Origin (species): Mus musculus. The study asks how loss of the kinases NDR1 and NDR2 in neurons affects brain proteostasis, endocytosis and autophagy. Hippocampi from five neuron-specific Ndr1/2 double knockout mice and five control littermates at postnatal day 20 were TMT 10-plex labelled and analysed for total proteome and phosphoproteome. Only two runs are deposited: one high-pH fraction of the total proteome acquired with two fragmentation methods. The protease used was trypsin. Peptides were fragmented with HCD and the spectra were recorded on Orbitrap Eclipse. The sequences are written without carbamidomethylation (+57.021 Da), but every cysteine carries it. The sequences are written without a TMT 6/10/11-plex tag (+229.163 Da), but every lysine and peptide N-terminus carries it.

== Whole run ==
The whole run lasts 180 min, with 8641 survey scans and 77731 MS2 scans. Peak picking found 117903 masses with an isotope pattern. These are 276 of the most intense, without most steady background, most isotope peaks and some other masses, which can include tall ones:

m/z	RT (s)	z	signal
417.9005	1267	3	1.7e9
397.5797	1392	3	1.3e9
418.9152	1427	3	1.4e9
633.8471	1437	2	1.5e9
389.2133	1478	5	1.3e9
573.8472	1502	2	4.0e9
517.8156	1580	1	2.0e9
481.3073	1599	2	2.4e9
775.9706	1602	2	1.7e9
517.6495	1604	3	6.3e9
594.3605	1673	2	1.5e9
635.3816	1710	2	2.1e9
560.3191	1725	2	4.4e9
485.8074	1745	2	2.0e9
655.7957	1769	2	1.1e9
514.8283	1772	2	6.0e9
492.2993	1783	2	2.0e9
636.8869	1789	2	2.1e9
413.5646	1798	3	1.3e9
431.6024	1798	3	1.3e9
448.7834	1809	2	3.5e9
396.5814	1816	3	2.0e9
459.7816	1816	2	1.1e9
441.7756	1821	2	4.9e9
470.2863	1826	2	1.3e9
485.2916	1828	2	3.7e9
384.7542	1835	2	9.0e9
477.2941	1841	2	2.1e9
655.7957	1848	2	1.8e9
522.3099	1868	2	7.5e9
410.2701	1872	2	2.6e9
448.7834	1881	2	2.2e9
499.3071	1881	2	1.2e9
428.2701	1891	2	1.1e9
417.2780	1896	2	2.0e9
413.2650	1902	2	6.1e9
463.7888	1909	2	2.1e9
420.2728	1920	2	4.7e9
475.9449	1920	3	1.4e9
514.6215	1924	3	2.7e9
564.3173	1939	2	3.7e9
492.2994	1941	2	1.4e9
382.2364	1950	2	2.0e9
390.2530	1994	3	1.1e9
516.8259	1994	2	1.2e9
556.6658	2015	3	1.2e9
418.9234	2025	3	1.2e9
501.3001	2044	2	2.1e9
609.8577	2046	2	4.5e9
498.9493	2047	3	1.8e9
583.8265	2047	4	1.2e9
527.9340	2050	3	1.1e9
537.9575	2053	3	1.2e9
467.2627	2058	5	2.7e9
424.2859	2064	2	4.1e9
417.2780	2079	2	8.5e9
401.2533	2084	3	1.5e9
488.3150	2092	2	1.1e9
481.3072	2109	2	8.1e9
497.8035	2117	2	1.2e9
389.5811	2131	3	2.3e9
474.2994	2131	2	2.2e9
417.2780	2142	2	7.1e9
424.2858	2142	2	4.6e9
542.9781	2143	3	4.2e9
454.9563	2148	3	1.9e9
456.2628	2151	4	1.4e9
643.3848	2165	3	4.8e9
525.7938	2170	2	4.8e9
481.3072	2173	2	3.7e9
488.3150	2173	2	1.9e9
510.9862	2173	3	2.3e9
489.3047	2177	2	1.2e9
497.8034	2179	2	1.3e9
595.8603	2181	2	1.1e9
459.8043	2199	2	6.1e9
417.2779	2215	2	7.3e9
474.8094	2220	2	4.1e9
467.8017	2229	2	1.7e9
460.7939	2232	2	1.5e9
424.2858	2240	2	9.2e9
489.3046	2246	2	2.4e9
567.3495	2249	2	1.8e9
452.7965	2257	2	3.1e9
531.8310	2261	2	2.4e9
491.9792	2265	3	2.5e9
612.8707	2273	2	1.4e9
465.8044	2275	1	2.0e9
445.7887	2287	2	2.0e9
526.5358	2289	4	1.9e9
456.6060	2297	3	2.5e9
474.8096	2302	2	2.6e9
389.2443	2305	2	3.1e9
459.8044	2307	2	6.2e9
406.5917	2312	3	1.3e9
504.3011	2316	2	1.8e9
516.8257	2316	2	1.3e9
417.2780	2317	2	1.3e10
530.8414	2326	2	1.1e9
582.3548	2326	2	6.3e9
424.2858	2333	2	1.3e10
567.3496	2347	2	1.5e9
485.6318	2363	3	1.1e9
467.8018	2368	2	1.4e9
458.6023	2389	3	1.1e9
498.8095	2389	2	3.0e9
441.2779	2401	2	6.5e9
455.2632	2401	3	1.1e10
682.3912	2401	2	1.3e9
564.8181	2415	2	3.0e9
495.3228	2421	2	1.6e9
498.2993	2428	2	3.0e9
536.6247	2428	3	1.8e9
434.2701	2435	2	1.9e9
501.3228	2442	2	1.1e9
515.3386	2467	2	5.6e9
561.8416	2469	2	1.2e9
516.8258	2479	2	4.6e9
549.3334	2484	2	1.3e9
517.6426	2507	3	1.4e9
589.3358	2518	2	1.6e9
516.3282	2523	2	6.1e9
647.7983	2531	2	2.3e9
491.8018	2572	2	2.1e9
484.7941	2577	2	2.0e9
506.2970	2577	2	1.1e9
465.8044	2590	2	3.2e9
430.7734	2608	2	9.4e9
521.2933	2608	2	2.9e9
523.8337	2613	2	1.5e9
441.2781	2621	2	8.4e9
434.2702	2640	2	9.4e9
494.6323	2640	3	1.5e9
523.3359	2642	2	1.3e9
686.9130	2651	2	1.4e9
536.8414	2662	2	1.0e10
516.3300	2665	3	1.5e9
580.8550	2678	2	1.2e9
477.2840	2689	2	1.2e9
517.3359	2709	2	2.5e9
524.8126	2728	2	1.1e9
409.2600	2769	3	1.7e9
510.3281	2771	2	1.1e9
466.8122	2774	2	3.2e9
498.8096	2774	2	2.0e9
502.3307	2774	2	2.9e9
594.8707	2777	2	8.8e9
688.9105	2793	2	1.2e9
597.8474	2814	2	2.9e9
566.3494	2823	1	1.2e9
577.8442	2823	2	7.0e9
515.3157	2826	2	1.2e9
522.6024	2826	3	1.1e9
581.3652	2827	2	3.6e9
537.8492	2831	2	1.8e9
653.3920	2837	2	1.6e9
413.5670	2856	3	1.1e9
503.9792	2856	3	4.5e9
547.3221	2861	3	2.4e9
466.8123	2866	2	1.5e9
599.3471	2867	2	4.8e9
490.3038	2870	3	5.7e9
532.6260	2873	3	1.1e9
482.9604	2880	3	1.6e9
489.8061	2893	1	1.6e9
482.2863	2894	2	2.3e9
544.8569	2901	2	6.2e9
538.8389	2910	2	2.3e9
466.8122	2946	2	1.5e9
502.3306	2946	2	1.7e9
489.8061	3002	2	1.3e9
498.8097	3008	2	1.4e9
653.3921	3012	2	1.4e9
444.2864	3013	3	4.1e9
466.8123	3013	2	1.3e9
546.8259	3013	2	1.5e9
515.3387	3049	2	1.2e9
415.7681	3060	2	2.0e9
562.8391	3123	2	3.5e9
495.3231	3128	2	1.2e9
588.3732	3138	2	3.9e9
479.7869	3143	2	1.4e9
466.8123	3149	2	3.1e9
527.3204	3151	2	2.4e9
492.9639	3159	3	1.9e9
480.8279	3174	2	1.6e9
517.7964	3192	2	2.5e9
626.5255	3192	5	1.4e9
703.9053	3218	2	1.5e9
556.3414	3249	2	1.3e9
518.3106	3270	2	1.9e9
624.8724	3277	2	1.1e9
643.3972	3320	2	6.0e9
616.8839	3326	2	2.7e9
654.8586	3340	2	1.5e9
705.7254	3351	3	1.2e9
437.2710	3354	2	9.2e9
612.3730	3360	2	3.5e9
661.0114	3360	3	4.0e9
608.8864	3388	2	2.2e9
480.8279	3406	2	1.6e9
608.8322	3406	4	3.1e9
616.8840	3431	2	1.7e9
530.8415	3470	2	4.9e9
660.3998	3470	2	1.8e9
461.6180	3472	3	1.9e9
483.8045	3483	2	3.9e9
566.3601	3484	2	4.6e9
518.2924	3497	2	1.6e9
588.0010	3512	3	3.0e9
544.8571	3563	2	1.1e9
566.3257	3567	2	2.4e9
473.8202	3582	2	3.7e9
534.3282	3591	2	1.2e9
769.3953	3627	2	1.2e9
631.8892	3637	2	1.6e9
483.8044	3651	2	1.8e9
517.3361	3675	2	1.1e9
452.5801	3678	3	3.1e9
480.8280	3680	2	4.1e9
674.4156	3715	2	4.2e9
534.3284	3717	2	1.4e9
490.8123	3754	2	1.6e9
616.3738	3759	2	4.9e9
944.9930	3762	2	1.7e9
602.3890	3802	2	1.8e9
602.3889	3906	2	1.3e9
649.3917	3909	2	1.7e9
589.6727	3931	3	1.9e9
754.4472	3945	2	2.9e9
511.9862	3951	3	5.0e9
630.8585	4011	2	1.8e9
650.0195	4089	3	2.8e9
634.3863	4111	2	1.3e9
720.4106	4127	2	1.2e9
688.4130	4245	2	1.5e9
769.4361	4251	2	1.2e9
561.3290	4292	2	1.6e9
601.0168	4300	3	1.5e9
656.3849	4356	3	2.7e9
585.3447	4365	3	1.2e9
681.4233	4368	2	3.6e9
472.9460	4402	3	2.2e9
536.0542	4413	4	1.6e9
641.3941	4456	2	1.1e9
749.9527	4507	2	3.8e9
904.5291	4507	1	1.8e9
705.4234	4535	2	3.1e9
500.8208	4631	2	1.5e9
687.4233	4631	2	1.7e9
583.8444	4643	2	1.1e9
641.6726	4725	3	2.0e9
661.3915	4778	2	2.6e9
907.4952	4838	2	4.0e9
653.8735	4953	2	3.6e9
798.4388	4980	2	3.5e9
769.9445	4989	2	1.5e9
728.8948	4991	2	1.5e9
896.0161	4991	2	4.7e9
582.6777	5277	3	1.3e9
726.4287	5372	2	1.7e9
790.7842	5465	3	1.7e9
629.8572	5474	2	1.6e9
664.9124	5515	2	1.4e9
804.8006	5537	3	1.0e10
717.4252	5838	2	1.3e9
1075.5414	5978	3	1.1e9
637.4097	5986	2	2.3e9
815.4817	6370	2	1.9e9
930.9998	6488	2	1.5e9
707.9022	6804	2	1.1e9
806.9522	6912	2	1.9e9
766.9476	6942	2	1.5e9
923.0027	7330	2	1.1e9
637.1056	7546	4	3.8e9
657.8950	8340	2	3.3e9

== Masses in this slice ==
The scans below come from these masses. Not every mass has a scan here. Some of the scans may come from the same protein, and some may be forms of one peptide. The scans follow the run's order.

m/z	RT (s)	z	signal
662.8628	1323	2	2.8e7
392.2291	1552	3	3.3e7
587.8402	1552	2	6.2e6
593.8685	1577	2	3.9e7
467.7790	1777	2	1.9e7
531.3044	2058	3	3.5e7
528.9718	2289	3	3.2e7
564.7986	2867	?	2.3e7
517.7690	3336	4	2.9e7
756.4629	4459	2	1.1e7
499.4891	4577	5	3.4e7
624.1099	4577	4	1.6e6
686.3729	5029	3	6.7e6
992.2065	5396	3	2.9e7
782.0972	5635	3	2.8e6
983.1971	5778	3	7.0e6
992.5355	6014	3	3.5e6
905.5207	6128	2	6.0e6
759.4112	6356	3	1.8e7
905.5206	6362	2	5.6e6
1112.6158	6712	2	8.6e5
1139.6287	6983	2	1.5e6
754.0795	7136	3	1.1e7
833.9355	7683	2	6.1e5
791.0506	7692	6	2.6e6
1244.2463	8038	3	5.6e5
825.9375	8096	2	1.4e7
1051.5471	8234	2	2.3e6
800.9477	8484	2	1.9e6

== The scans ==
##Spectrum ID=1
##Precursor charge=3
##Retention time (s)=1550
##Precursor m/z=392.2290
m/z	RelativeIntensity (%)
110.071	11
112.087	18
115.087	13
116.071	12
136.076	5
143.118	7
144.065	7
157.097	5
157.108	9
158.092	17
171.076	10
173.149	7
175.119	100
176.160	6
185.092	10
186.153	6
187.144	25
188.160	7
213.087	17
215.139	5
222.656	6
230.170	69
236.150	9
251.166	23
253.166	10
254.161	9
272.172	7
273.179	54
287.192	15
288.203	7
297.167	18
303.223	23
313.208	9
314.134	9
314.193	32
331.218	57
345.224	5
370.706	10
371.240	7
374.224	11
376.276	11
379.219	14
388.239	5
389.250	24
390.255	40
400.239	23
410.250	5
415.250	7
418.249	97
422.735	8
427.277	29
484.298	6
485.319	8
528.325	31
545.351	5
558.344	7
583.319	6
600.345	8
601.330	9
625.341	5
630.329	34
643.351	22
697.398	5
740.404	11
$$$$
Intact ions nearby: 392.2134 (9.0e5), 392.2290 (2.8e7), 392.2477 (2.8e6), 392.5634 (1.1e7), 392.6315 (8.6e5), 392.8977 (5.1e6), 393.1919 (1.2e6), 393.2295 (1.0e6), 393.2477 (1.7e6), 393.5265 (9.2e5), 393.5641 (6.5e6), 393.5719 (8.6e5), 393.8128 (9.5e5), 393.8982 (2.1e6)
Proposed sequence: TSPDTLRR
Probability correct: 0.99
Interpreted peaks:
y1: 175.119
b2: 418.249
intact tag: 230.170
b1: 331.218
y4 2+: 273.179
a2: 390.255
b4: 630.329
y2-NH3: 314.193
y4-NH3: 528.325
y3-NH3: 427.277
int TL-CO: 187.144
a1: 303.223
b2-H2O: 400.239
y5-NH3: 643.351
R-NH3 immonium: 112.087
y1-NH3: 158.092
int PD: 213.087
y6 2+: 379.219
y6-NH3: 740.404
y6-NH3 2+: 370.706
int SP: 185.092
int PDT: 314.134
y2-H2O: 313.208
y1-H2O: 157.108
y7 2+: 422.735
int TLR: 371.240
int PDTLR: 583.319
y3 2+: 222.656
int TL: 215.139
y4: 545.351
int SP-CO: 157.097

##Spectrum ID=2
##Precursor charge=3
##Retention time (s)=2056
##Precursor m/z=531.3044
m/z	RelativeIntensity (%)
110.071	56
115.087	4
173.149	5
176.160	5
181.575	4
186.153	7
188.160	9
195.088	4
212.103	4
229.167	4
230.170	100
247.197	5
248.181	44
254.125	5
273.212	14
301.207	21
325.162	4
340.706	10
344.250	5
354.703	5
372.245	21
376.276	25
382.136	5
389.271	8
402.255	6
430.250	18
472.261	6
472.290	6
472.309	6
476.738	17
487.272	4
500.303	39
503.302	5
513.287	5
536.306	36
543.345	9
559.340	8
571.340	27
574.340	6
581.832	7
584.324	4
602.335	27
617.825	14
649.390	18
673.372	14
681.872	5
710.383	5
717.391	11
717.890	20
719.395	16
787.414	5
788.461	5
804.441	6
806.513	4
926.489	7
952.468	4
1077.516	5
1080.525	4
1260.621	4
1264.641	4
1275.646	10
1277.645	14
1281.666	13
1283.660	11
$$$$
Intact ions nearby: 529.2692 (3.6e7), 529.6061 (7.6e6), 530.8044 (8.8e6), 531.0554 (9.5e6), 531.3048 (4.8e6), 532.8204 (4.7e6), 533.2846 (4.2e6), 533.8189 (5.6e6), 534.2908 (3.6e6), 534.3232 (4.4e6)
Proposed sequence: AETAANRICK
Probability correct: 0.99
Interpreted peaks:
intact tag: 230.170
y2: 536.306
b4: 602.335
y1: 376.276
b1: 301.207
y3: 649.390
b2: 430.250
b5: 673.372
a1: 273.212
b7-NH3: 926.489
y8 2+: 581.832
a4: 574.340
a2: 402.255
b7 2+: 472.261
a3: 503.302
y4-NH3: 788.461
b3-H2O: 513.287
b6: 787.414
y6-NH3 2+: 487.272
b4-H2O: 584.324

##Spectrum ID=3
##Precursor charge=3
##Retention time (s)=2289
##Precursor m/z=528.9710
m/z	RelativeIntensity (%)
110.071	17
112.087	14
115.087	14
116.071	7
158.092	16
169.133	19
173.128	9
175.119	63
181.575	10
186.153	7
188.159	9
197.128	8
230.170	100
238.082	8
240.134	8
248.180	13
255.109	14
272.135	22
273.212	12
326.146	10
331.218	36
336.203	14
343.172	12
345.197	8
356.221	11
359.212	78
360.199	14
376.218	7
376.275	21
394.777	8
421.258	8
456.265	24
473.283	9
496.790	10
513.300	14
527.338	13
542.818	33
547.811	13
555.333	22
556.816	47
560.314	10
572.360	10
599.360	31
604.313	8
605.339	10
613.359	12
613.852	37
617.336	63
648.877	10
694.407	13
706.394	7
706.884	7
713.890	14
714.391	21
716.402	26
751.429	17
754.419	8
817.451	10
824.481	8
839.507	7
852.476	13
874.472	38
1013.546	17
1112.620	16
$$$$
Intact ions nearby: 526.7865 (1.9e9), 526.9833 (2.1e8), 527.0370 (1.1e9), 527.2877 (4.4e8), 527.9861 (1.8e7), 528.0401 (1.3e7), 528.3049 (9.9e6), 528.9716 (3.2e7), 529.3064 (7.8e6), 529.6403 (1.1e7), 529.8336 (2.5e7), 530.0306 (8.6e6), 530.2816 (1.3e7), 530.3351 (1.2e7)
Proposed sequence: EPVRGTVGSIANR
Probability correct: 0.99
Interpreted peaks:
intact tag: 230.170
b1: 359.212
y1: 175.119
y6: 617.336
b9 2+: 556.816
y9: 874.472
y12 2+: 613.852
a1: 331.218
y7: 716.402
b2: 456.265
y2-NH3: 272.135
b3: 555.333
int PV-CO: 169.133
y10-NH3: 1013.546
b5-NH3: 751.429
b9: 1112.620
y1-NH3: 158.092
R-NH3 immonium: 112.087
y3: 360.199
b8 2+: 513.300
a3: 527.338
b9-H2O 2+: 547.811
b6-NH3: 852.476
b4-NH3: 694.407
b10 2+: 613.359
y3-NH3: 343.172
b4 2+: 356.221
y5: 560.314
y8: 817.451
y12-NH3 2+: 605.339
b11 2+: 648.877
y4: 473.283
int PV: 197.128
b5-NH3 2+: 376.218

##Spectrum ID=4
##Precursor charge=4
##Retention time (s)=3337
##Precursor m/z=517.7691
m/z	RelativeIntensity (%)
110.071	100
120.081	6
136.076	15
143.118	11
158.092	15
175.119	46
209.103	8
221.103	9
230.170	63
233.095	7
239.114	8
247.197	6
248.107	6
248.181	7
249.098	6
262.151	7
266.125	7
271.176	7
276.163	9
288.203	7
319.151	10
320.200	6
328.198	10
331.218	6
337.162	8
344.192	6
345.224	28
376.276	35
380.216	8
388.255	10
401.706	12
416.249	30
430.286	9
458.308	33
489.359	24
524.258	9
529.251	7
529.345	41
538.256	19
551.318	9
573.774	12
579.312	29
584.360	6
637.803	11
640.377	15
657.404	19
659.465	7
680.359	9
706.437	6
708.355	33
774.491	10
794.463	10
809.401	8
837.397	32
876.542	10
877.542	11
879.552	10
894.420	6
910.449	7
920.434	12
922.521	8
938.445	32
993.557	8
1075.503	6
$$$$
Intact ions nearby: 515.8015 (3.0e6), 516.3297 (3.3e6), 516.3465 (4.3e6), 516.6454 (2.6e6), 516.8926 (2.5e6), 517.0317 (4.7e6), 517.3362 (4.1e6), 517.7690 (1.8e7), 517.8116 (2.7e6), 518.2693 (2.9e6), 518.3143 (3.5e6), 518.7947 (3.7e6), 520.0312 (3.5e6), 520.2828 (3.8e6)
Proposed sequence: WYEETHAQHQALGIR
Probability correct: 0.99
Interpreted peaks:
H immonium: 110.071
intact tag: 230.170
y1: 175.119
y5: 529.345
y4: 458.308
b3: 708.355
b5: 938.445
b4: 837.397
b1: 416.249
b2: 579.312
y3: 345.224
b6 2+: 538.256
y6: 657.404
y6-NH3: 640.377
Y immonium: 136.076
y1-NH3: 158.092
b5-H2O: 920.434
b7 2+: 573.774
b8 2+: 637.803
y7: 794.463
y3-NH3: 328.198
a1: 388.255
a2: 551.318
int TH-H2O: 221.103
a3: 680.359
y9: 993.557
int HAQ: 337.162
a4: 809.401
int TH: 239.114
y8: 922.521
int HA: 209.103
int QH: 266.125
a5: 910.449
y2-NH3: 271.176
y2: 288.203
b6-H2O 2+: 529.251
b6: 1075.503

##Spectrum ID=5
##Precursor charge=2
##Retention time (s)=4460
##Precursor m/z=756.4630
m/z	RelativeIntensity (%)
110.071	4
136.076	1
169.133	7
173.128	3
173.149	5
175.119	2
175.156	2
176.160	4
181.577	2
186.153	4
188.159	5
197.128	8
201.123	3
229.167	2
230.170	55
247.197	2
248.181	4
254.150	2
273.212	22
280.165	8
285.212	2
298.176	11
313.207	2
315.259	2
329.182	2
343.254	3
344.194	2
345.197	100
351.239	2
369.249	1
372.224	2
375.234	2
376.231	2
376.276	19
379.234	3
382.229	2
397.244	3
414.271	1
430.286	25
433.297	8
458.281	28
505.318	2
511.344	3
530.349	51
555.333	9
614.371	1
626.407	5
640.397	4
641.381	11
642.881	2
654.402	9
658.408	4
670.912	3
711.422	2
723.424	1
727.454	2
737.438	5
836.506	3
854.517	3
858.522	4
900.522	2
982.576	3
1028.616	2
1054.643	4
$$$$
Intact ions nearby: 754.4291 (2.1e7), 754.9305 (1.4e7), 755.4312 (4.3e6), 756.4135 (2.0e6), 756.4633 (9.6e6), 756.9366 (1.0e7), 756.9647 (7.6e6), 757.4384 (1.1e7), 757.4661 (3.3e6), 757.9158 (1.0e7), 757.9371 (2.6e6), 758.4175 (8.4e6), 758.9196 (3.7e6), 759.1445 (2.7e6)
Proposed sequence: DIPVTVQPGK
Probability correct: 0.99
Interpreted peaks:
b1: 345.197
intact tag: 230.170
y3: 530.349
b2: 458.281
a2: 430.286
y1: 376.276
y4-NH3: 641.381
int PVT: 298.176
b3: 555.333
b4: 654.402
int PVT-H2O: 280.165
int PV: 197.128
y2: 433.297
int PV-CO: 169.133
b5-H2O: 737.438
a4: 626.407
y8: 1054.643
y4: 658.408
y4-H2O: 640.397
y6: 858.522
int VT-CO: 173.128
int VT: 201.123
b6: 854.517
b7: 982.576
int PVTV: 397.244
b6-H2O: 836.506
int TVQ: 329.182

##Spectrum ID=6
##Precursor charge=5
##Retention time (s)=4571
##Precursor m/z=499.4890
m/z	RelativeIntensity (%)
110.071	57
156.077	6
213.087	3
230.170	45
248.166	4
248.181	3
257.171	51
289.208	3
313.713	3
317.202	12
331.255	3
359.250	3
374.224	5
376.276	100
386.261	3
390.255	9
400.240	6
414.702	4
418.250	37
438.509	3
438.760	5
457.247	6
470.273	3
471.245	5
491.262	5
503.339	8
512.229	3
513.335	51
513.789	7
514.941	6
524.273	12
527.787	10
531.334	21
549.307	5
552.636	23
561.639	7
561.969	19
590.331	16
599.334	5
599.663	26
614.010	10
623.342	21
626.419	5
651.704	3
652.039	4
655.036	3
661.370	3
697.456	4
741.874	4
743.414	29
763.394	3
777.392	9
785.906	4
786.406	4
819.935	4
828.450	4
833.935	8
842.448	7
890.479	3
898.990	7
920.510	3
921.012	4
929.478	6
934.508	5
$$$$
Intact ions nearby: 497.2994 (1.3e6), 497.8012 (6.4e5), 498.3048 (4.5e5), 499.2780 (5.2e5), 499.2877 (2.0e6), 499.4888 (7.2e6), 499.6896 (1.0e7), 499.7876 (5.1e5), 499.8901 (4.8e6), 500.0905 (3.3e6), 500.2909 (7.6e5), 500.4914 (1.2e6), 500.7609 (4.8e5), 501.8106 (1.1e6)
Proposed sequence: STLPDADREREAILAIHK
Probability correct: 0.99
Interpreted peaks:
y1: 376.276
H immonium: 110.071
y2: 513.335
y2 2+: 257.171
intact tag: 230.170
b2: 418.250
b5: 743.414
b14 3+: 599.663
b15 3+: 623.342
b3: 531.334
b13 3+: 561.969
b12 3+: 524.273
b1: 317.202
b12-NH3 2+: 777.392
a2: 390.255
a3: 503.339
b13-NH3 2+: 833.935
b13 2+: 842.448
b14 2+: 898.990
b2-H2O: 400.240
b7: 929.478
b15 2+: 934.508
y3: 626.419
b11-NH3 2+: 741.874
y4: 697.456
b12 2+ M+1: 786.406
b12 2+: 785.906
y15 3+: 655.036
int REAI: 470.273
b14-NH3 2+: 890.479
y1-NH3: 359.250
a1: 289.208
int PD: 213.087
y3 2+: 313.713

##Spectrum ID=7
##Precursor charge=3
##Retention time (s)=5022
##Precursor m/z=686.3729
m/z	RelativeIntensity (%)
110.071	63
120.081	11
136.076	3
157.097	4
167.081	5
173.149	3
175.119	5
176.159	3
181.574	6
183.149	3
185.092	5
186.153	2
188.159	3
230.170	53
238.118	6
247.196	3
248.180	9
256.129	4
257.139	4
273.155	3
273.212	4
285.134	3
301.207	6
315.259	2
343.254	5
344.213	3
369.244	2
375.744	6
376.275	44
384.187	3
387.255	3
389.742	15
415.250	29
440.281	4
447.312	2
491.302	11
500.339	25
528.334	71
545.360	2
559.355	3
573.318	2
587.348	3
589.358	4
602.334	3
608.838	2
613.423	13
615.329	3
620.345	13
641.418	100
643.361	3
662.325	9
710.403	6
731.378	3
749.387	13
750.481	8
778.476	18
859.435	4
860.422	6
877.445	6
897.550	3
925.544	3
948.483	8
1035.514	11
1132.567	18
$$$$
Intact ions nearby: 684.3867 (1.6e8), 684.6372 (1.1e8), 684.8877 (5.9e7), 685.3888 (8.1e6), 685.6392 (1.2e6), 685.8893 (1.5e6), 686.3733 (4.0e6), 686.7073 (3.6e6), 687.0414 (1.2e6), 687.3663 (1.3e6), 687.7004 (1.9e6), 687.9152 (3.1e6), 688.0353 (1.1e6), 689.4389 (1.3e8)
Proposed sequence: ANLLHFPSAQEEDK
Probability correct: 0.99
Interpreted peaks:
b4: 641.418
b3: 528.334
H immonium: 110.071
intact tag: 230.170
y1: 376.275
b2: 415.250
a3: 500.339
b5: 778.476
y8: 1132.567
b5 2+: 389.742
a4: 613.423
y4: 749.387
y3: 620.345
y2: 491.302
F immonium: 120.081
y7: 1035.514
y6: 948.483
a5: 750.481
y5-NH3: 860.422
y5: 877.445
int PSA-H2O: 238.118
b1: 301.207
int PS-H2O: 167.081
int PS: 185.092
a1: 273.212
int PS-CO: 157.097
y5-H2O: 859.435
int HF-CO: 257.139
int PSA: 256.129
y4-H2O: 731.378
y3-H2O: 602.334
b6: 925.544
int PSAQ: 384.187
a2: 387.255
int HF: 285.134
a6: 897.550

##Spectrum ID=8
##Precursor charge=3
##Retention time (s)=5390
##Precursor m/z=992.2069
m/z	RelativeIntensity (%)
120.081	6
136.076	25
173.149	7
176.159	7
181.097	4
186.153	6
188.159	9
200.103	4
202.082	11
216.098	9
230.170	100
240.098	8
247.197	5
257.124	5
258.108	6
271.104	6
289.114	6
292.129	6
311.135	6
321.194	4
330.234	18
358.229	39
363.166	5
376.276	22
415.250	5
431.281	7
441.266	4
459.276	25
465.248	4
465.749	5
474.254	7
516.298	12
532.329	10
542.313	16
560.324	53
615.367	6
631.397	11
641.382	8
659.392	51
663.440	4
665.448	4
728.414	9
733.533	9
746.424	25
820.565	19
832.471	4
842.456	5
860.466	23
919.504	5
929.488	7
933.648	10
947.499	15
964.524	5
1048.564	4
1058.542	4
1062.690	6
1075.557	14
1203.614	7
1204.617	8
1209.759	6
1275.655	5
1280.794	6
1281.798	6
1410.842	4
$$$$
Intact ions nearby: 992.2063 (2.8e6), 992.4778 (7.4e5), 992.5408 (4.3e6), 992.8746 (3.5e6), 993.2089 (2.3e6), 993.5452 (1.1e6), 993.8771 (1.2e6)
Proposed sequence: QTTVSNSQQAYQEAFEISKK
Probability correct: 0.99
Interpreted peaks:
intact tag: 230.170
b3: 560.324
b4: 659.392
b1: 358.229
b2: 459.276
b5: 746.424
Y immonium: 136.076
b6: 860.466
y1: 376.276
y3: 820.565
a1: 330.234
b3-H2O: 542.313
b7: 947.499
b8: 1075.557
int SN: 202.082
a4: 631.397
a3: 532.329
y4: 933.648
y2: 733.533
b5-H2O: 728.414
int SQ: 216.098
int QE-H2O: 240.098
b4-H2O: 641.382
b9 M+1: 1204.617
a2: 431.281
b9: 1203.614
b7-H2O: 929.488
int YQ: 292.129
y6: 1209.759
int QE: 258.108
y5: 1062.690
int SNS: 289.114
F immonium: 120.081
int SNS-H2O: 271.104
y7 M+1: 1281.798
y7: 1280.794
a7: 919.504
b6-H2O: 842.456
int QAY: 363.166
int QQ: 257.124
int QA: 200.103
a6: 832.471
b2-H2O: 441.266

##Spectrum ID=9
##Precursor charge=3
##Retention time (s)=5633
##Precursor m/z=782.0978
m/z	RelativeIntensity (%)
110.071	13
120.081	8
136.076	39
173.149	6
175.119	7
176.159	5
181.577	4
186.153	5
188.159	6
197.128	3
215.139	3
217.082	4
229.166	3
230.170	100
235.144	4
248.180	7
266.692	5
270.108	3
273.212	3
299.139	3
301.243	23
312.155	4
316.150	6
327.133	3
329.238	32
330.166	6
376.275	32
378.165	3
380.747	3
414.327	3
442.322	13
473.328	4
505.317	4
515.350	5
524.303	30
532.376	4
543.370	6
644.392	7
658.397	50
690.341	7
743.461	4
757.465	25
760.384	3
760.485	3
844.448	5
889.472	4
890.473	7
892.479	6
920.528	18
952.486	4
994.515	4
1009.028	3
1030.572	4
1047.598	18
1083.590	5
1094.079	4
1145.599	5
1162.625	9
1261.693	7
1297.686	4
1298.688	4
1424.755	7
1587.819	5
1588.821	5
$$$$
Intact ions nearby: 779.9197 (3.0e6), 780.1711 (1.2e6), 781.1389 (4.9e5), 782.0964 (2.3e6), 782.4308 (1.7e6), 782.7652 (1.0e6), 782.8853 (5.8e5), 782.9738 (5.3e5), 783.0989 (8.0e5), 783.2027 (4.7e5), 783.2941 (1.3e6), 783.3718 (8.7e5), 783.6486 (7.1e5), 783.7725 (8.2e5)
Proposed sequence: VITDVYYVDGTEVERK
Probability correct: 0.99
Interpreted peaks:
intact tag: 230.170
b4: 658.397
Y immonium: 136.076
y1: 376.275
b1: 329.238
y7 2+: 524.303
b5: 757.465
a1: 301.243
y7: 1047.598
b6: 920.528
b2: 442.322
y8: 1162.625
y9: 1261.693
y3-NH3: 644.392
y10: 1424.755
b3: 543.370
int ITD: 330.166
int TDV: 316.150
y8-NH3: 1145.599
y11 M+1: 1588.821
y2-NH3: 515.350
y11: 1587.819
y2 2+: 266.692
b7: 1083.590
y2: 532.376
y7-NH3: 1030.572
b9 M+1: 1298.688
y4-NH3: 743.461
int ITD-H2O: 312.155
int TD: 217.082
b9: 1297.686
y4: 760.485
int YY-CO: 299.139
y4 2+: 380.747
int YY: 327.133
a2: 414.327
int DVY: 378.165
int IT: 215.139
int IT-H2O: 197.128

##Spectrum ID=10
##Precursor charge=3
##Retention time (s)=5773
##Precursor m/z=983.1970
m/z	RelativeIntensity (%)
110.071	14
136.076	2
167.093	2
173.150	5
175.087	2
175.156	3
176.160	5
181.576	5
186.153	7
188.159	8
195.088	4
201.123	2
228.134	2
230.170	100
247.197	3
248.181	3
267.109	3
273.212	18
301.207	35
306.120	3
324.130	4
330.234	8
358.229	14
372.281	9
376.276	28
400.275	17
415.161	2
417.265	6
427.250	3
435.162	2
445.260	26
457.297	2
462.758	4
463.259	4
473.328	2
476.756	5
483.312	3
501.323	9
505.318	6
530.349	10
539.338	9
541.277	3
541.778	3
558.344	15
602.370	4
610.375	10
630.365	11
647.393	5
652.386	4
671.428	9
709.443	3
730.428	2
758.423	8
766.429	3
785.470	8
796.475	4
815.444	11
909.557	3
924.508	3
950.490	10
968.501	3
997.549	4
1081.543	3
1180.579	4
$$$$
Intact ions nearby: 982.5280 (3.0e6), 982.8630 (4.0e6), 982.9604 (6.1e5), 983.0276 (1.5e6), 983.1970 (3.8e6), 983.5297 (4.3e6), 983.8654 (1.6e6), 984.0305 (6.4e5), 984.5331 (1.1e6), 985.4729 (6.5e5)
Proposed sequence: AVTEQGHELSNEERNLLSVAYK via the M+2 peak
Probability correct: 0.99
Interpreted peaks:
intact tag: 230.170
b1: 301.207
y1: 376.276
a1: 273.212
b2: 400.275
H immonium: 110.071
b6: 815.444
b4: 630.365
y3: 610.375
a2: 372.281
b3: 501.323
y2: 539.338
b5: 758.423
b7 2+: 476.756
y5: 796.475
int GHE: 324.130
a4: 602.370
y15 2+: 997.549
b8: 1081.543
b8 2+ M+1: 541.778
y4: 709.443
b8 2+: 541.277
y6: 909.557
y14-NH3 2+: 924.508
int GHE-H2O: 306.120
b3-H2O: 483.312
a5: 730.428
a3: 473.328
Y immonium: 136.076

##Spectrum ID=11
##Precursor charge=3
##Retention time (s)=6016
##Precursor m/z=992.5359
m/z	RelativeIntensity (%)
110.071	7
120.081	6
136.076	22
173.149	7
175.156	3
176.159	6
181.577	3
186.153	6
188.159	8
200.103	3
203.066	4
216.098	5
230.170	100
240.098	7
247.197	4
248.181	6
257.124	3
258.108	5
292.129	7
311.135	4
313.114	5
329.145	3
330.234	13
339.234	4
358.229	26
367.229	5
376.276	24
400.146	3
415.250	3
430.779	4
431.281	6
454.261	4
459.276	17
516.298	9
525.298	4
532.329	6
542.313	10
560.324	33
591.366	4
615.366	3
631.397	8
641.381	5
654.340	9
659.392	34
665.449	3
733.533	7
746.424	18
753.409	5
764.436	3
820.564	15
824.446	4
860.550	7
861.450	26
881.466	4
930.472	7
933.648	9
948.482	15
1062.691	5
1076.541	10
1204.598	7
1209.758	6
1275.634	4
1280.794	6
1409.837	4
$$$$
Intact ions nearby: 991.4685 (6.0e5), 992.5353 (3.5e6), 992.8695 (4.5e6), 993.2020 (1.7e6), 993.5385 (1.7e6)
Against scan 8, this peptide measures about 0.99 Da heavier. Shared peaks include that scan's b5, y1, y2, y3, y4, y5, y6 and y7. Moved by the same mass: scan 8's b6 to 861.450, b7 to 948.482, b8 to 1076.541, b9 to 1204.598.
Proposed sequence: QTTVSN(deam)SQQAYQEAFEISKK
Probability correct: 0.99
Interpreted peaks:
intact tag: 230.170
b4: 659.392
b3: 560.324
b1: 358.229
b6: 861.450
y1: 376.276
Y immonium: 136.076
b5: 746.424
b2: 459.276
y3: 820.564
b7: 948.482
a1: 330.234
b3-H2O: 542.313
b8: 1076.541
y4: 933.648
a4: 631.397
int YQ: 292.129
b7-H2O: 930.472
y2: 733.533
int QE-H2O: 240.098
b9: 1204.598
y6: 1209.758
a2: 431.281
a3: 532.329
y7: 1280.794
F immonium: 120.081
y5: 1062.691
b4-H2O: 641.381
int SQ: 216.098
int QE: 258.108
b10: 1275.634
y8: 1409.837
int SN(deam): 203.066
int QEA-H2O: 311.135
int QEA: 329.145
int QA: 200.103
int QQ: 257.124

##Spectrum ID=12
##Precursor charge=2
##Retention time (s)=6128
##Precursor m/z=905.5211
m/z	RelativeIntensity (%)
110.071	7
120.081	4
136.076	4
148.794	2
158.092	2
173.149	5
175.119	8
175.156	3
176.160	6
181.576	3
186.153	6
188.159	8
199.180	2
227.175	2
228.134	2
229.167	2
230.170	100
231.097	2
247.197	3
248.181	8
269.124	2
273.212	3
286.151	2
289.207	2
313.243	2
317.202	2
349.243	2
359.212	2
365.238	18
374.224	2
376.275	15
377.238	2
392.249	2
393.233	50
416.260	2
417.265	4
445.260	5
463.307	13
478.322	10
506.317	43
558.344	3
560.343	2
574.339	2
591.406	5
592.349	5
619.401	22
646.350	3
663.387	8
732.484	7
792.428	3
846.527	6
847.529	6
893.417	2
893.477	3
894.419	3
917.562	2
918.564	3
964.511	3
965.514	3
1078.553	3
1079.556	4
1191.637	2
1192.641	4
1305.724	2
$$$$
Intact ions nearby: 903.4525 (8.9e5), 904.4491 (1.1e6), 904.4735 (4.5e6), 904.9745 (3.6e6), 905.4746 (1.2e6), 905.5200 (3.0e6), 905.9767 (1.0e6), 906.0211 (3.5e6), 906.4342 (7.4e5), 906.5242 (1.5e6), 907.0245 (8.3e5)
Proposed sequence: YLILNATQ(deam)AESK
Probability correct: 0.99
Interpreted peaks:
intact tag: 230.170
b1: 393.233
b2: 506.317
b3: 619.401
a1: 365.238
y1: 376.275
y2: 463.307
a2: 478.322
y4: 663.387
b4: 732.484
b5 M+1: 847.529
b5: 846.527
y3: 592.349
a3: 591.406
Y immonium: 136.076
y8 M+1: 1079.556
y6: 893.477
y5: 792.428
y7 M+1: 965.514
y8: 1078.553
y7: 964.511
y9: 1191.637
int LI-CO: 199.180
int TQ(deam): 231.097
b6: 917.562
int LI: 227.175
int LN: 228.134
y3-H2O: 574.339

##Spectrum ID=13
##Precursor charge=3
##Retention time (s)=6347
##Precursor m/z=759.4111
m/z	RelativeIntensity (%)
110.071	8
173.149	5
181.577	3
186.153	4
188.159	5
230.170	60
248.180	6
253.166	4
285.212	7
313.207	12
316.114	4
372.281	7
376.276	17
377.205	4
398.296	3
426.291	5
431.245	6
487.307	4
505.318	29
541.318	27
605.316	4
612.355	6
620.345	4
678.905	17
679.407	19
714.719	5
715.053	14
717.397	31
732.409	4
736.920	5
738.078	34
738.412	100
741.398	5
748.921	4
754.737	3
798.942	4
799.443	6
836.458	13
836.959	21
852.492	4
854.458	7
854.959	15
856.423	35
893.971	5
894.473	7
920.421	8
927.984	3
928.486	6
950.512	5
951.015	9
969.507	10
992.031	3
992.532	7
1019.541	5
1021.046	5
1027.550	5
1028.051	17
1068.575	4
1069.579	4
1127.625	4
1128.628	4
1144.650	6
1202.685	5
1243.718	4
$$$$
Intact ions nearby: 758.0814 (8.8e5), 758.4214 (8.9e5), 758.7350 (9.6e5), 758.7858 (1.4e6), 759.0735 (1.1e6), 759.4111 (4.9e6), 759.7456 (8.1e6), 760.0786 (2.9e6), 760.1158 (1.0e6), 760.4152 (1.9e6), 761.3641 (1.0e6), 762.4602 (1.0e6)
Proposed sequence: M(ox)LDAEDIVGTLRPDEK
Probability correct: 0.99
Interpreted peaks:
intact tag: 230.170
b6-CH4SO: 856.423
prec-CH4SO 3+: 738.078
y4: 717.397
y2: 505.318
b3-CH4SO: 541.318
y13 2+ M+1: 836.959
y10 2+ M+1: 679.407
y10 2+: 678.905
y1: 376.276
y13 2+: 836.458
b7-CH4SO: 969.507
y15 2+ M+1: 951.015
b6: 920.421
y14 2+ M+1: 894.473
b4-CH4SO: 612.355
y8: 1144.650
y14 2+: 893.971
b5-CH4SO: 741.398
b2-CH4SO: 426.291
y15 2+: 950.512
y8-NH3 M+1: 1128.628
b8-CH4SO M+1: 1069.579
y9: 1243.718
y2-H2O: 487.307
int DAE: 316.114
b8-CH4SO: 1068.575
y2 2+: 253.166
b3: 605.316
y8-NH3: 1127.625
b1: 377.205
y3: 620.345

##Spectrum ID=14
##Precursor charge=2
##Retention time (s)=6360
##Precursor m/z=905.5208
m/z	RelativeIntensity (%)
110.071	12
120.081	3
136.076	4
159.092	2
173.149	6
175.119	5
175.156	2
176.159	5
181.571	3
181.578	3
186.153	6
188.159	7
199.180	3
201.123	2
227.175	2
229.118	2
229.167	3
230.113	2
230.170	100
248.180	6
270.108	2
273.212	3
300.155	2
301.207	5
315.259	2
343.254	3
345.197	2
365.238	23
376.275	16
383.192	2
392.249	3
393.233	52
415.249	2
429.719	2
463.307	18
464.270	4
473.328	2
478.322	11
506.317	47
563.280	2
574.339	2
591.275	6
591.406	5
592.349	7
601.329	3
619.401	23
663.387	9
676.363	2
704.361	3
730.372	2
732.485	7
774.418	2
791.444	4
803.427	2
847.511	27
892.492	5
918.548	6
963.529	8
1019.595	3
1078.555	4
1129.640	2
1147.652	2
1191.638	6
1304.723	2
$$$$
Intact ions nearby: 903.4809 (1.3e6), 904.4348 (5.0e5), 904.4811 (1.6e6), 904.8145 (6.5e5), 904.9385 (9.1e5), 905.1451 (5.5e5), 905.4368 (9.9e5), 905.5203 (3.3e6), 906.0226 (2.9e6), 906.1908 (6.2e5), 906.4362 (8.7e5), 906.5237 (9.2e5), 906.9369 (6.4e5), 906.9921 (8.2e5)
The same precursor as scan 12, but 4 min later. A modification may sit on another residue here, which would move the fragments between the two sites. The peaks in common include scan 12's b3, b4, y1, y2, y3, y4, y8 and y9.
Proposed sequence: YLILN(deam)ATQAESK
Probability correct: 0.99
Interpreted peaks:
intact tag: 230.170
b1: 393.233
b2: 506.317
b5: 847.511
a1: 365.238
b3: 619.401
y2: 463.307
y1: 376.275
a2: 478.322
y4: 663.387
y7: 963.529
b4: 732.485
y3: 592.349
b6: 918.548
y9: 1191.638
a3: 591.406
y6: 892.492
y8: 1078.555
y5: 791.444
Y immonium: 136.076
b7: 1019.595
int LI-CO: 199.180
y10: 1304.723
y5-NH3: 774.418
y3-H2O: 574.339
int LI: 227.175
b8: 1147.652
int TQ: 230.113
int LN(deam): 229.118
int LN(deam)-CO: 201.123
b8-H2O: 1129.640
int LN(deam)A: 300.155

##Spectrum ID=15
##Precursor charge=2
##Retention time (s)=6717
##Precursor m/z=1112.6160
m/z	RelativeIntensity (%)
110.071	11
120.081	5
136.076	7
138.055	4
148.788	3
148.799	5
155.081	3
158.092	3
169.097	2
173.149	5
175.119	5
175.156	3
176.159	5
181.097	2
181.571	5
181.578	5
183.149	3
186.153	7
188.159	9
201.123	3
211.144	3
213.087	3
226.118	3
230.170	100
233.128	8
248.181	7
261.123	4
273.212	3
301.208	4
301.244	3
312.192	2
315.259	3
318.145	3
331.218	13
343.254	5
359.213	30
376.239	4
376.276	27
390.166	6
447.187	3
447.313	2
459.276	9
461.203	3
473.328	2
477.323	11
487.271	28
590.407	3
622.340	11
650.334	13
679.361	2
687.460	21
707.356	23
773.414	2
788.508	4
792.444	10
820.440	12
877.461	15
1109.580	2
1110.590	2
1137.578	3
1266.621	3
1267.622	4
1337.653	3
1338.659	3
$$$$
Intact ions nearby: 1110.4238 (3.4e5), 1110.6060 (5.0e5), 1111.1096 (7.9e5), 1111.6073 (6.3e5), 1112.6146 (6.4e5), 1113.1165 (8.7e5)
Proposed sequence: EQYGLGPYEAVTPLTK
Probability correct: 0.99
Interpreted peaks:
intact tag: 230.170
b1: 359.213
b2: 487.271
y1: 376.276
b4: 707.356
y4: 687.460
b6: 877.461
a1: 331.218
b3: 650.334
b5: 820.440
a3: 622.340
y2: 477.323
a5: 792.444
a2: 459.276
int PY-CO: 233.128
Y immonium: 136.076
int PYE: 390.166
b9 M+1: 1267.622
int PY: 261.123
y5: 788.508
b10 M+1: 1338.659
int VT: 201.123
int GP: 155.081
b9: 1266.621
int GPY: 318.145
int PL-CO: 183.149
int PL: 211.144
int GPYE: 447.187
int PYEA: 461.203
b8: 1137.578
b10: 1337.653
y3: 590.407
a8 M+1: 1110.590
a8: 1109.580
a4: 679.361
int TPL: 312.192

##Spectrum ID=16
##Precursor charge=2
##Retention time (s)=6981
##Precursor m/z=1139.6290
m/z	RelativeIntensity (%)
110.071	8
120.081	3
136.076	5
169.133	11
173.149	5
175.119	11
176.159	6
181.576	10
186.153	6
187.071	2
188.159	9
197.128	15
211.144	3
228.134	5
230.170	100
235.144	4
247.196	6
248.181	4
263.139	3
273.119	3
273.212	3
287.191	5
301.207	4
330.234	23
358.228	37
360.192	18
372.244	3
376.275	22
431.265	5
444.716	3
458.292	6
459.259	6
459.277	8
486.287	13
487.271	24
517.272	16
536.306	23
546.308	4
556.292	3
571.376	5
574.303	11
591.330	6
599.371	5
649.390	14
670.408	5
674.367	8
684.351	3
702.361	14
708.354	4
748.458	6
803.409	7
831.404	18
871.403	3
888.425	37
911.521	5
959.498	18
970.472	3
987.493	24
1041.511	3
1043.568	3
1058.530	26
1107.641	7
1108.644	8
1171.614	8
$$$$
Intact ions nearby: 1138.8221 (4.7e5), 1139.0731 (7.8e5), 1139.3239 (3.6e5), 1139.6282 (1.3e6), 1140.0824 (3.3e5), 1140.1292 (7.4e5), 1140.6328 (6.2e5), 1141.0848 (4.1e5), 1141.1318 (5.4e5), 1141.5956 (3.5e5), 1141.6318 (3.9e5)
Proposed sequence: QESQEGVALPVYVICK
Probability correct: 0.99
Interpreted peaks:
intact tag: 230.170
b6: 888.425
b1: 358.228
b8: 1058.530
b2: 487.271
b7: 987.493
y2: 536.306
a1: 330.234
y1: 376.275
a7: 959.498
int PVY: 360.192
b5: 831.404
int PV: 197.128
b4: 702.361
y3: 649.390
b3: 574.303
int PV-CO: 169.133
b9: 1171.614
a4: 674.367
a2: 459.277
y7 M+1: 1108.644
y7: 1107.641
a5: 803.409
int PVYV: 459.259
y4: 748.458
y5: 911.521
int GVA: 228.134
Y immonium: 136.076
a3: 546.308
int VY-CO: 235.144
b7-NH3: 970.472
int VY: 263.139
b4-H2O: 684.351
b8-NH3: 1041.511
b6-NH3: 871.403
int LP: 211.144
b3-H2O: 556.292
int EG: 187.071

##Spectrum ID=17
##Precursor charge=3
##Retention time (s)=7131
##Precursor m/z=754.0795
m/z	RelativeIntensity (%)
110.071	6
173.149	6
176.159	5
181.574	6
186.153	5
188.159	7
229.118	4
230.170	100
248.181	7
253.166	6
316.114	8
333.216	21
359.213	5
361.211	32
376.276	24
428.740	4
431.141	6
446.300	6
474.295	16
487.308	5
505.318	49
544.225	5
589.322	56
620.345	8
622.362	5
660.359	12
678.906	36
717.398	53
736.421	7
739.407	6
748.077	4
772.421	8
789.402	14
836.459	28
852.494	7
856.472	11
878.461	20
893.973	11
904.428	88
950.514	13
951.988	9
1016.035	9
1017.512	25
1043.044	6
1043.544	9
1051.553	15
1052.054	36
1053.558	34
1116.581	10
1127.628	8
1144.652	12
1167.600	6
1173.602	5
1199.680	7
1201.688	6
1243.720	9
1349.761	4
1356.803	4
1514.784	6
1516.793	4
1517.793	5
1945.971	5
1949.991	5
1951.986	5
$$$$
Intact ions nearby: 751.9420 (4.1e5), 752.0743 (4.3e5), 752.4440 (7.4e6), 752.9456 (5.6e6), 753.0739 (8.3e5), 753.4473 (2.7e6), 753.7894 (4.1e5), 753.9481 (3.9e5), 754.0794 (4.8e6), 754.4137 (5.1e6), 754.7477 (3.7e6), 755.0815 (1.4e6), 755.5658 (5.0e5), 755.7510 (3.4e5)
Compared with scan 13, the neutral mass is about 15.99 Da lighter. The peaks in common include that scan's y3, y4, y8, y9, y10 2+, y13 2+, y14 2+ and y15 2+. Moved by the same mass: that scan's b1 to 361.211, b3 to 589.322, b6 to 904.428.
Proposed sequence: MLDAEDIVGTLRPDEK
Probability correct: 0.99
Interpreted peaks:
intact tag: 230.170
b6: 904.428
b3: 589.322
y4: 717.398
y2: 505.318
y10 2+: 678.906
b1: 361.211
y13 2+: 836.459
b7: 1017.512
y1: 376.276
a1: 333.216
b14 2+: 878.461
b2: 474.295
b5: 789.402
y15 2+: 950.514
b4: 660.359
y8: 1144.652
y5-NH3: 856.472
y14 2+: 893.973
b8: 1116.581
y9: 1243.720
y8-NH3: 1127.628
y3: 620.345
int DAE: 316.114
b12 2+: 772.421
y11 2+: 736.421
int DAED: 431.141
y2 2+: 253.166
a2: 446.300
b9: 1173.602
y2-H2O: 487.308
y9 2+: 622.362
y5-NH3 2+: 428.740
y10: 1356.803
int LD: 229.118
prec-H2O 3+: 748.077

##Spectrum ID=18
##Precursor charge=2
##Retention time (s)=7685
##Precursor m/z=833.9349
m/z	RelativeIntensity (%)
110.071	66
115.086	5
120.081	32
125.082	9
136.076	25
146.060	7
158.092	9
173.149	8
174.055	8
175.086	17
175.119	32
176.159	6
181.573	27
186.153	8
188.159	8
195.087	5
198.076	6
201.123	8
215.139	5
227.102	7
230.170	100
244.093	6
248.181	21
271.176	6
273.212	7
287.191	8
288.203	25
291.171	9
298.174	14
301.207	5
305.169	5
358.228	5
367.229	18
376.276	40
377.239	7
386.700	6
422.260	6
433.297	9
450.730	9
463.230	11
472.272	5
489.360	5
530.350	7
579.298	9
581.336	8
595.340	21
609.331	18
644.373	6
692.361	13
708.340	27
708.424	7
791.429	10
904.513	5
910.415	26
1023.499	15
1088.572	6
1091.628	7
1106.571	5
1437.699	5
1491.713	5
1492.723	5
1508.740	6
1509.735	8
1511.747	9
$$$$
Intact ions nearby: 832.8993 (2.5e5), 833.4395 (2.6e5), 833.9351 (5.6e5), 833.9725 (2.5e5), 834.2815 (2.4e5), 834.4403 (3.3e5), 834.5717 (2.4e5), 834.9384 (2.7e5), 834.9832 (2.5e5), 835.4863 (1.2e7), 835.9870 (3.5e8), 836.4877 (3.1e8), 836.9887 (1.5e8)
Proposed sequence: GYEEW(ox)LLNEIR
Probability correct: 0.75
Interpreted peaks:
intact tag: 230.170
y1: 175.119
b4: 708.340
b5: 910.415
y2: 288.203
Y immonium: 136.076
b6: 1023.499
b3: 579.298
y1-NH3: 158.092
b1: 287.191
a2: 422.260
y8: 1088.572
y5: 644.373
y2-NH3: 271.176

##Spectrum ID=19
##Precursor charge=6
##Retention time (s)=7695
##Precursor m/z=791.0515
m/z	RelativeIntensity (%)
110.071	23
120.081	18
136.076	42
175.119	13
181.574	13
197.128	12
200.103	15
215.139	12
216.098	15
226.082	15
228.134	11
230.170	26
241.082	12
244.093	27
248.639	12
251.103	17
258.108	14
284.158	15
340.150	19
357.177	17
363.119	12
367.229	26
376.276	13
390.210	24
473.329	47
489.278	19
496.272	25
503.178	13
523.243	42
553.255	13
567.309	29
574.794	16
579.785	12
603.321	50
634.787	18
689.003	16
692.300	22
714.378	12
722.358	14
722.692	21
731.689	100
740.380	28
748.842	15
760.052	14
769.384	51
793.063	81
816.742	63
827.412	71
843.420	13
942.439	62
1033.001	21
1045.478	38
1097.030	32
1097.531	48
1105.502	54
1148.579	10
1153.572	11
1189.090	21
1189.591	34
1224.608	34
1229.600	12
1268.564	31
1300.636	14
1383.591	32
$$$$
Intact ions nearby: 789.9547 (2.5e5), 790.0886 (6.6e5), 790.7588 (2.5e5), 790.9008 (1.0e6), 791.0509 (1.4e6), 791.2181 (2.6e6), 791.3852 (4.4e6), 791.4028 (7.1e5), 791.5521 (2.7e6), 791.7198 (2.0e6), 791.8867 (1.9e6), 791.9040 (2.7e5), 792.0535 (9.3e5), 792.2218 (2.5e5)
Proposed sequence: HEAFESDLAAHQDRVEQIAAIAQELNELDYYDSHNVNTR
Probability correct: 0.99
Interpreted peaks:
b17 3+: 731.689
b19 3+: 793.063
y7: 827.412
b20 3+: 816.742
y8: 942.439
y9: 1105.502
b18 3+: 769.384
y5: 603.321
b17 2+ M+1: 1097.531
b7 2+: 523.243
Y immonium: 136.076
b7: 1045.478
b19 2+ M+1: 1189.591
b20 2+: 1224.608
b17 2+: 1097.030
y11: 1383.591
y10: 1268.564
b3: 567.309
y6: 740.380
int QD: 244.093
intact tag: 230.170
b1: 367.229
b2: 496.272
y3: 390.210
H immonium: 110.071
y11 2+: 692.300
b19 2+: 1189.090
b16 2+: 1033.001
y4: 489.278
y10 2+: 634.787
F immonium: 120.081
int VEQ: 357.177
b16 3+: 689.003
y12 2+: 748.842
int NT: 216.098
int AQ: 200.103
b3 2+: 284.158
b10: 1300.636
int EQ: 258.108
y9 2+: 553.255
y1: 175.119
b5: 843.420
b2 2+: 248.639
b9: 1229.600
b4: 714.378
b8 2+: 579.785
b18 2+: 1153.572
int LN: 228.134

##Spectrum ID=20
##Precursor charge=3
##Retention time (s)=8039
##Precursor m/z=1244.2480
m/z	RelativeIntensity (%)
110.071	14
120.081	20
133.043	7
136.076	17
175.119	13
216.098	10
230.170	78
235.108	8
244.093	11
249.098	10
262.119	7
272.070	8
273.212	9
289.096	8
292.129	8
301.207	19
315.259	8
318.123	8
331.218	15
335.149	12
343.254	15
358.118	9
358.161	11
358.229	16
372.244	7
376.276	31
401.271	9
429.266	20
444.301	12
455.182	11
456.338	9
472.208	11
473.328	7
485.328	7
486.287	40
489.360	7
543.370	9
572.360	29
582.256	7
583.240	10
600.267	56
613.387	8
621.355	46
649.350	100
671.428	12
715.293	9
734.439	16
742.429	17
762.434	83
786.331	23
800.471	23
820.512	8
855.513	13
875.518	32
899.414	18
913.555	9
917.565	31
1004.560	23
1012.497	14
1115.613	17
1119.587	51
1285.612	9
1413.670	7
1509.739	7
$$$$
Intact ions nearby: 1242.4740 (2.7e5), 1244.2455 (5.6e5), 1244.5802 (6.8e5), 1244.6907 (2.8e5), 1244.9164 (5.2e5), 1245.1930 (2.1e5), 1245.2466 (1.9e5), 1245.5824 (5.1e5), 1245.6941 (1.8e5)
Proposed sequence: AGAGYILEDFNEAQCNTAYQCLLIADQHCR
Probability correct: 0.99
Interpreted peaks:
b5: 649.350
b6: 762.434
intact tag: 230.170
y4: 600.267
b9: 1119.587
a5: 621.355
b4: 486.287
b7: 875.518
b8: 1004.560
y6: 786.331
F immonium: 120.081
b3: 429.266
b1: 301.207
y7: 899.414
Y immonium: 136.076
b2: 358.229
a6: 734.439
H immonium: 110.071
y8: 1012.497
y1: 175.119
y2: 335.149
y3: 472.208
int NE: 244.093
int LED: 358.161
y3-NH3: 455.182
int NT: 216.098
y4-NH3: 583.240
a1: 273.212
a3: 401.271
y5: 715.293
y10: 1285.612
int YQ: 292.129
int QC: 289.096
y2-NH3: 318.123
int AY: 235.108
y11: 1413.670
int FN: 262.119
b12: 1509.739
y4-H2O: 582.256
C(cam) immonium: 133.043

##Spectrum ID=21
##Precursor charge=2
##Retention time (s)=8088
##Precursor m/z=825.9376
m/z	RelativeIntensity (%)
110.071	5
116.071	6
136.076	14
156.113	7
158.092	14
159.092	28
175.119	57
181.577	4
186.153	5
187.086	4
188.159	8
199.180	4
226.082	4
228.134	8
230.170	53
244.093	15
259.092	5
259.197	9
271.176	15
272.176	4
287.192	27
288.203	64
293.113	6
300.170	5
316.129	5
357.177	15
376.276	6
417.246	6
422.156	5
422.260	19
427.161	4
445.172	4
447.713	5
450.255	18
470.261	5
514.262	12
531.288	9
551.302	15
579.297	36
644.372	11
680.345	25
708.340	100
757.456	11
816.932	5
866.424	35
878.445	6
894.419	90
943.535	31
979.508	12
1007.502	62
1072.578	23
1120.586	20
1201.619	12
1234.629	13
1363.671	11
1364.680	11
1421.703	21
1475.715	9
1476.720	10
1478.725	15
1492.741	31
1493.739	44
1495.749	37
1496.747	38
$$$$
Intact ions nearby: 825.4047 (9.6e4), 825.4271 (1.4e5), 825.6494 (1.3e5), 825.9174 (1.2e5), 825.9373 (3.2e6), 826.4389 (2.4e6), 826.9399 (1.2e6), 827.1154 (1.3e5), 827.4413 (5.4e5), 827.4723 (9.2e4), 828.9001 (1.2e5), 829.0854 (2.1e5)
Proposed sequence: GYEEWLLNEIR
Probability correct: 0.99
Interpreted peaks:
b4: 708.340
b5: 894.419
y2: 288.203
b6: 1007.502
y1: 175.119
intact tag: 230.170
b3: 579.297
a5: 866.424
y7: 943.535
W immonium: 159.092
b1: 287.192
a4: 680.345
y8: 1072.578
b7: 1120.586
a2: 422.260
b2: 450.255
y2-NH3: 271.176
a3: 551.302
int LNE: 357.177
int NE: 244.093
Y immonium: 136.076
y1-NH3: 158.092
b8: 1234.629
a6: 979.508
y9: 1201.619
y4-NH3: 514.262
y5: 644.372
y10: 1364.680
b9: 1363.671
y6: 757.456
y4: 531.288
a1: 259.197
int LN: 228.134
int YE: 293.113
y3: 417.246
int WL: 300.170
int EW: 316.129
int YEE: 422.156
int LLNE: 470.261
int EE: 259.092
prec-H2O 2+: 816.932
int WL-CO: 272.176
int NE-H2O: 226.082
int EEW: 445.172
int EEW-H2O: 427.161

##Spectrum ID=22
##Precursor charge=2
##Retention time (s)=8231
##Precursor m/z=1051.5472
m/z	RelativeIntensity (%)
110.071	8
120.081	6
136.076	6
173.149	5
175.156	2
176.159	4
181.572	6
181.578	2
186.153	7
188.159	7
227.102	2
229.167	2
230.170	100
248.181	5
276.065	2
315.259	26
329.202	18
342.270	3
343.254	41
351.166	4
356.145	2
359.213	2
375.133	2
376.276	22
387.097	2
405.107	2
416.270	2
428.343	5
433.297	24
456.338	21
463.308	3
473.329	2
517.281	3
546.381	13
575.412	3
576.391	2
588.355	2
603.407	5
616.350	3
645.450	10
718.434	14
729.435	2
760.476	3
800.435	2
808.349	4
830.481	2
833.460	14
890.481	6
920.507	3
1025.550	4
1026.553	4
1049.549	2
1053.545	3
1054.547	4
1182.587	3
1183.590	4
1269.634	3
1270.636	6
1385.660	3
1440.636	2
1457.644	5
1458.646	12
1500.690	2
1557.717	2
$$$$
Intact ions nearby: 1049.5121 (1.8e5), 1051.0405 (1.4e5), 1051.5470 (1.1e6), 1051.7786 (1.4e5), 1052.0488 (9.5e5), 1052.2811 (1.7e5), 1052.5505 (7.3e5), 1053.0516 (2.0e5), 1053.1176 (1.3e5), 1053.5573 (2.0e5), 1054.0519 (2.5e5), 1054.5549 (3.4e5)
Proposed sequence: LLFDDGYECDVLGK
Probability correct: 0.99
Interpreted peaks:
intact tag: 230.170
b1: 343.254
a1: 315.259
y2: 433.297
y1: 376.276
b2: 456.338
b5: 833.460
b4: 718.434
y3: 546.381
y4: 645.450
b6: 890.481
Y immonium: 136.076
F immonium: 120.081
b3: 603.407
a2: 428.343
b10: 1457.644
a7 M+1: 1026.553
a7: 1025.550
b8 M+1: 1183.590
y9: 1269.634
y6: 920.507
y5: 760.476
a3: 575.412
b7: 1053.545
b8: 1182.587
int CD: 276.065
int ECD-H2O: 387.097
int ECD: 405.107
y7: 1049.549
int CDV: 375.133
y2-NH3: 416.270

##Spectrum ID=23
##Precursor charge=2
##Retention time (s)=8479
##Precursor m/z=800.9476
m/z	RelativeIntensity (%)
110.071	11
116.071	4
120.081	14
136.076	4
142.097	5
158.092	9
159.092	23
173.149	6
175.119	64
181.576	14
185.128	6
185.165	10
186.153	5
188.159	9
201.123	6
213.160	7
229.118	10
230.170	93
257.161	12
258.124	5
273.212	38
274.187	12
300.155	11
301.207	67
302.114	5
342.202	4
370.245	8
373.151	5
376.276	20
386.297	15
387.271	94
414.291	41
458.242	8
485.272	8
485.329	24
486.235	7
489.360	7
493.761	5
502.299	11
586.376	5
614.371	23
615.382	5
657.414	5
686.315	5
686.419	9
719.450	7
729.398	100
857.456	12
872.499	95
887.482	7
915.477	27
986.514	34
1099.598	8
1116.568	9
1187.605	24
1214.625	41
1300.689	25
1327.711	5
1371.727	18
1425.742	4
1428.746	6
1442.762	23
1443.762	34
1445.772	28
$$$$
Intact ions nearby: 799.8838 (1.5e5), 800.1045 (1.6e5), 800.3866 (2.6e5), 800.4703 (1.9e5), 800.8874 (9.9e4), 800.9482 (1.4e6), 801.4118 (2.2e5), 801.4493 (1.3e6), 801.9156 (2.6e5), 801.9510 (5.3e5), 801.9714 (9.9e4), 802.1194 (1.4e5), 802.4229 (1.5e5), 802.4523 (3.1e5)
Proposed sequence: ALAEDWALDLVR
Probability correct: 0.99
Interpreted peaks:
b5: 729.398
y7: 872.499
y3: 387.271
intact tag: 230.170
b1: 301.207
y1: 175.119
b9: 1214.625
b2: 414.291
a1: 273.212
b7: 986.514
b6: 915.477
y11: 1300.689
b3: 485.329
y10: 1187.605
W immonium: 159.092
b4: 614.371
a2: 386.297
y2-NH3: 257.161
y2: 274.187
y4: 502.299
int ALD: 300.155
int LV-CO: 185.165
int LD: 229.118
y9: 1116.568
y6: 686.419
y1-NH3: 158.092
y3-NH3: 370.245
b8: 1099.598
y4-NH3: 485.272
a6: 887.482
int LV: 213.160
int DWAL: 486.235
int LA: 185.128
int LD-CO: 201.123
a4: 586.376
y5: 615.382
int DWA: 373.151
int WA: 258.124
b10: 1327.711
int DW: 302.114
int LDL: 342.202

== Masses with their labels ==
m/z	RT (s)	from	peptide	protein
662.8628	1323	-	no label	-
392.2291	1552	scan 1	TSPDTLRR	Srsf2
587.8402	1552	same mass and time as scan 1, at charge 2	TSPDTLRR	Srsf2
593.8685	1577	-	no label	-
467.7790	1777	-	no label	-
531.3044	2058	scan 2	AETAANRICK	Actn4 (or a close relative)
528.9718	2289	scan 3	EPVRGTVGSIANR	Map1s
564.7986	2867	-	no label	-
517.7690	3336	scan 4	WYEETHAQHQALGIR	Map1s
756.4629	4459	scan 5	DIPVTVQPGK	Tp53bp1
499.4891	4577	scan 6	STLPDADREREAILAIHK	Actn4
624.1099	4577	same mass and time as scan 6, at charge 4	STLPDADREREAILAIHK	Actn4
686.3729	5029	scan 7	ANLLHFPSAQEEDK	Tp53bp1
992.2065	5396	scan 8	QTTVSNSQQAYQEAFEISKK	Ywhab
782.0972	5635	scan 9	VITDVYYVDGTEVERK	Tp53bp1
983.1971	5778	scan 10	AVTEQGHELSNEERNLLSVAYK via the M+2 peak	Ywhab
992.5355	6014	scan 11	QTTVSN(deam)SQQAYQEAFEISKK	Ywhab
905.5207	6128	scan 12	YLILNATQ(deam)AESK	Ywhab
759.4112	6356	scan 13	M(ox)LDAEDIVGTLRPDEK	a variant or close relative of Actn4
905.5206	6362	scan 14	YLILN(deam)ATQAESK	Ywhab
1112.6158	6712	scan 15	EQYGLGPYEAVTPLTK	Tp53bp1
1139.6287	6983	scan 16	QESQEGVALPVYVICK	Mocs3
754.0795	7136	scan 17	MLDAEDIVGTLRPDEK	a variant or close relative of Actn4
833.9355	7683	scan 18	GYEEW(ox)LLNEIR (uncertain)	Actn4 (or a close relative), if the peptide is right
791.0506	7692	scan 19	HEAFESDLAAHQDRVEQIAAIAQELNELDYYDSHNVNTR	Actn4
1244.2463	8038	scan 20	AGAGYILEDFNEAQCNTAYQCLLIADQHCR	Tp53bp1
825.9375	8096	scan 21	GYEEWLLNEIR	Actn4 (or a close relative)
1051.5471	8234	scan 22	LLFDDGYECDVLGK	Tp53bp1
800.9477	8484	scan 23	ALAEDWALDLVR	Mocs3

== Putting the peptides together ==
- Scans 2, 6, 13, 17, 19 and 21: 5 peptides of Alpha-actinin-4 (Actn4, P57780) or of its close relatives. Scan 18 may belong here too.
- Scans 3 and 4: 2 peptides of Microtubule-associated protein 1S (Map1s, Q8C052). These scans cover residues 475-487 and 937-951 of its 973 residues.
- Scans 5, 7, 9, 15, 20 and 22: 6 peptides of TP53-binding protein 1 (Tp53bp1, P70399). These scans cover residues 238-247, 1050-1063, 1250-1265, 1514-1527, 1595-1610 and 1779-1808 of its 1969 residues.
- Scans 8, 10, 11, 12 and 14: 3 peptides of 14-3-3 protein beta/alpha (Ywhab, Q9CQV8). These scans cover residues 30-51, 106-117 and 141-160 of its 246 residues.
- Scans 16 and 23: 2 peptides of Adenylyltransferase and sulfurtransferase MOCS3 (Mocs3, A2BDX3). These scans cover residues 160-171 and 398-413 of its 460 residues.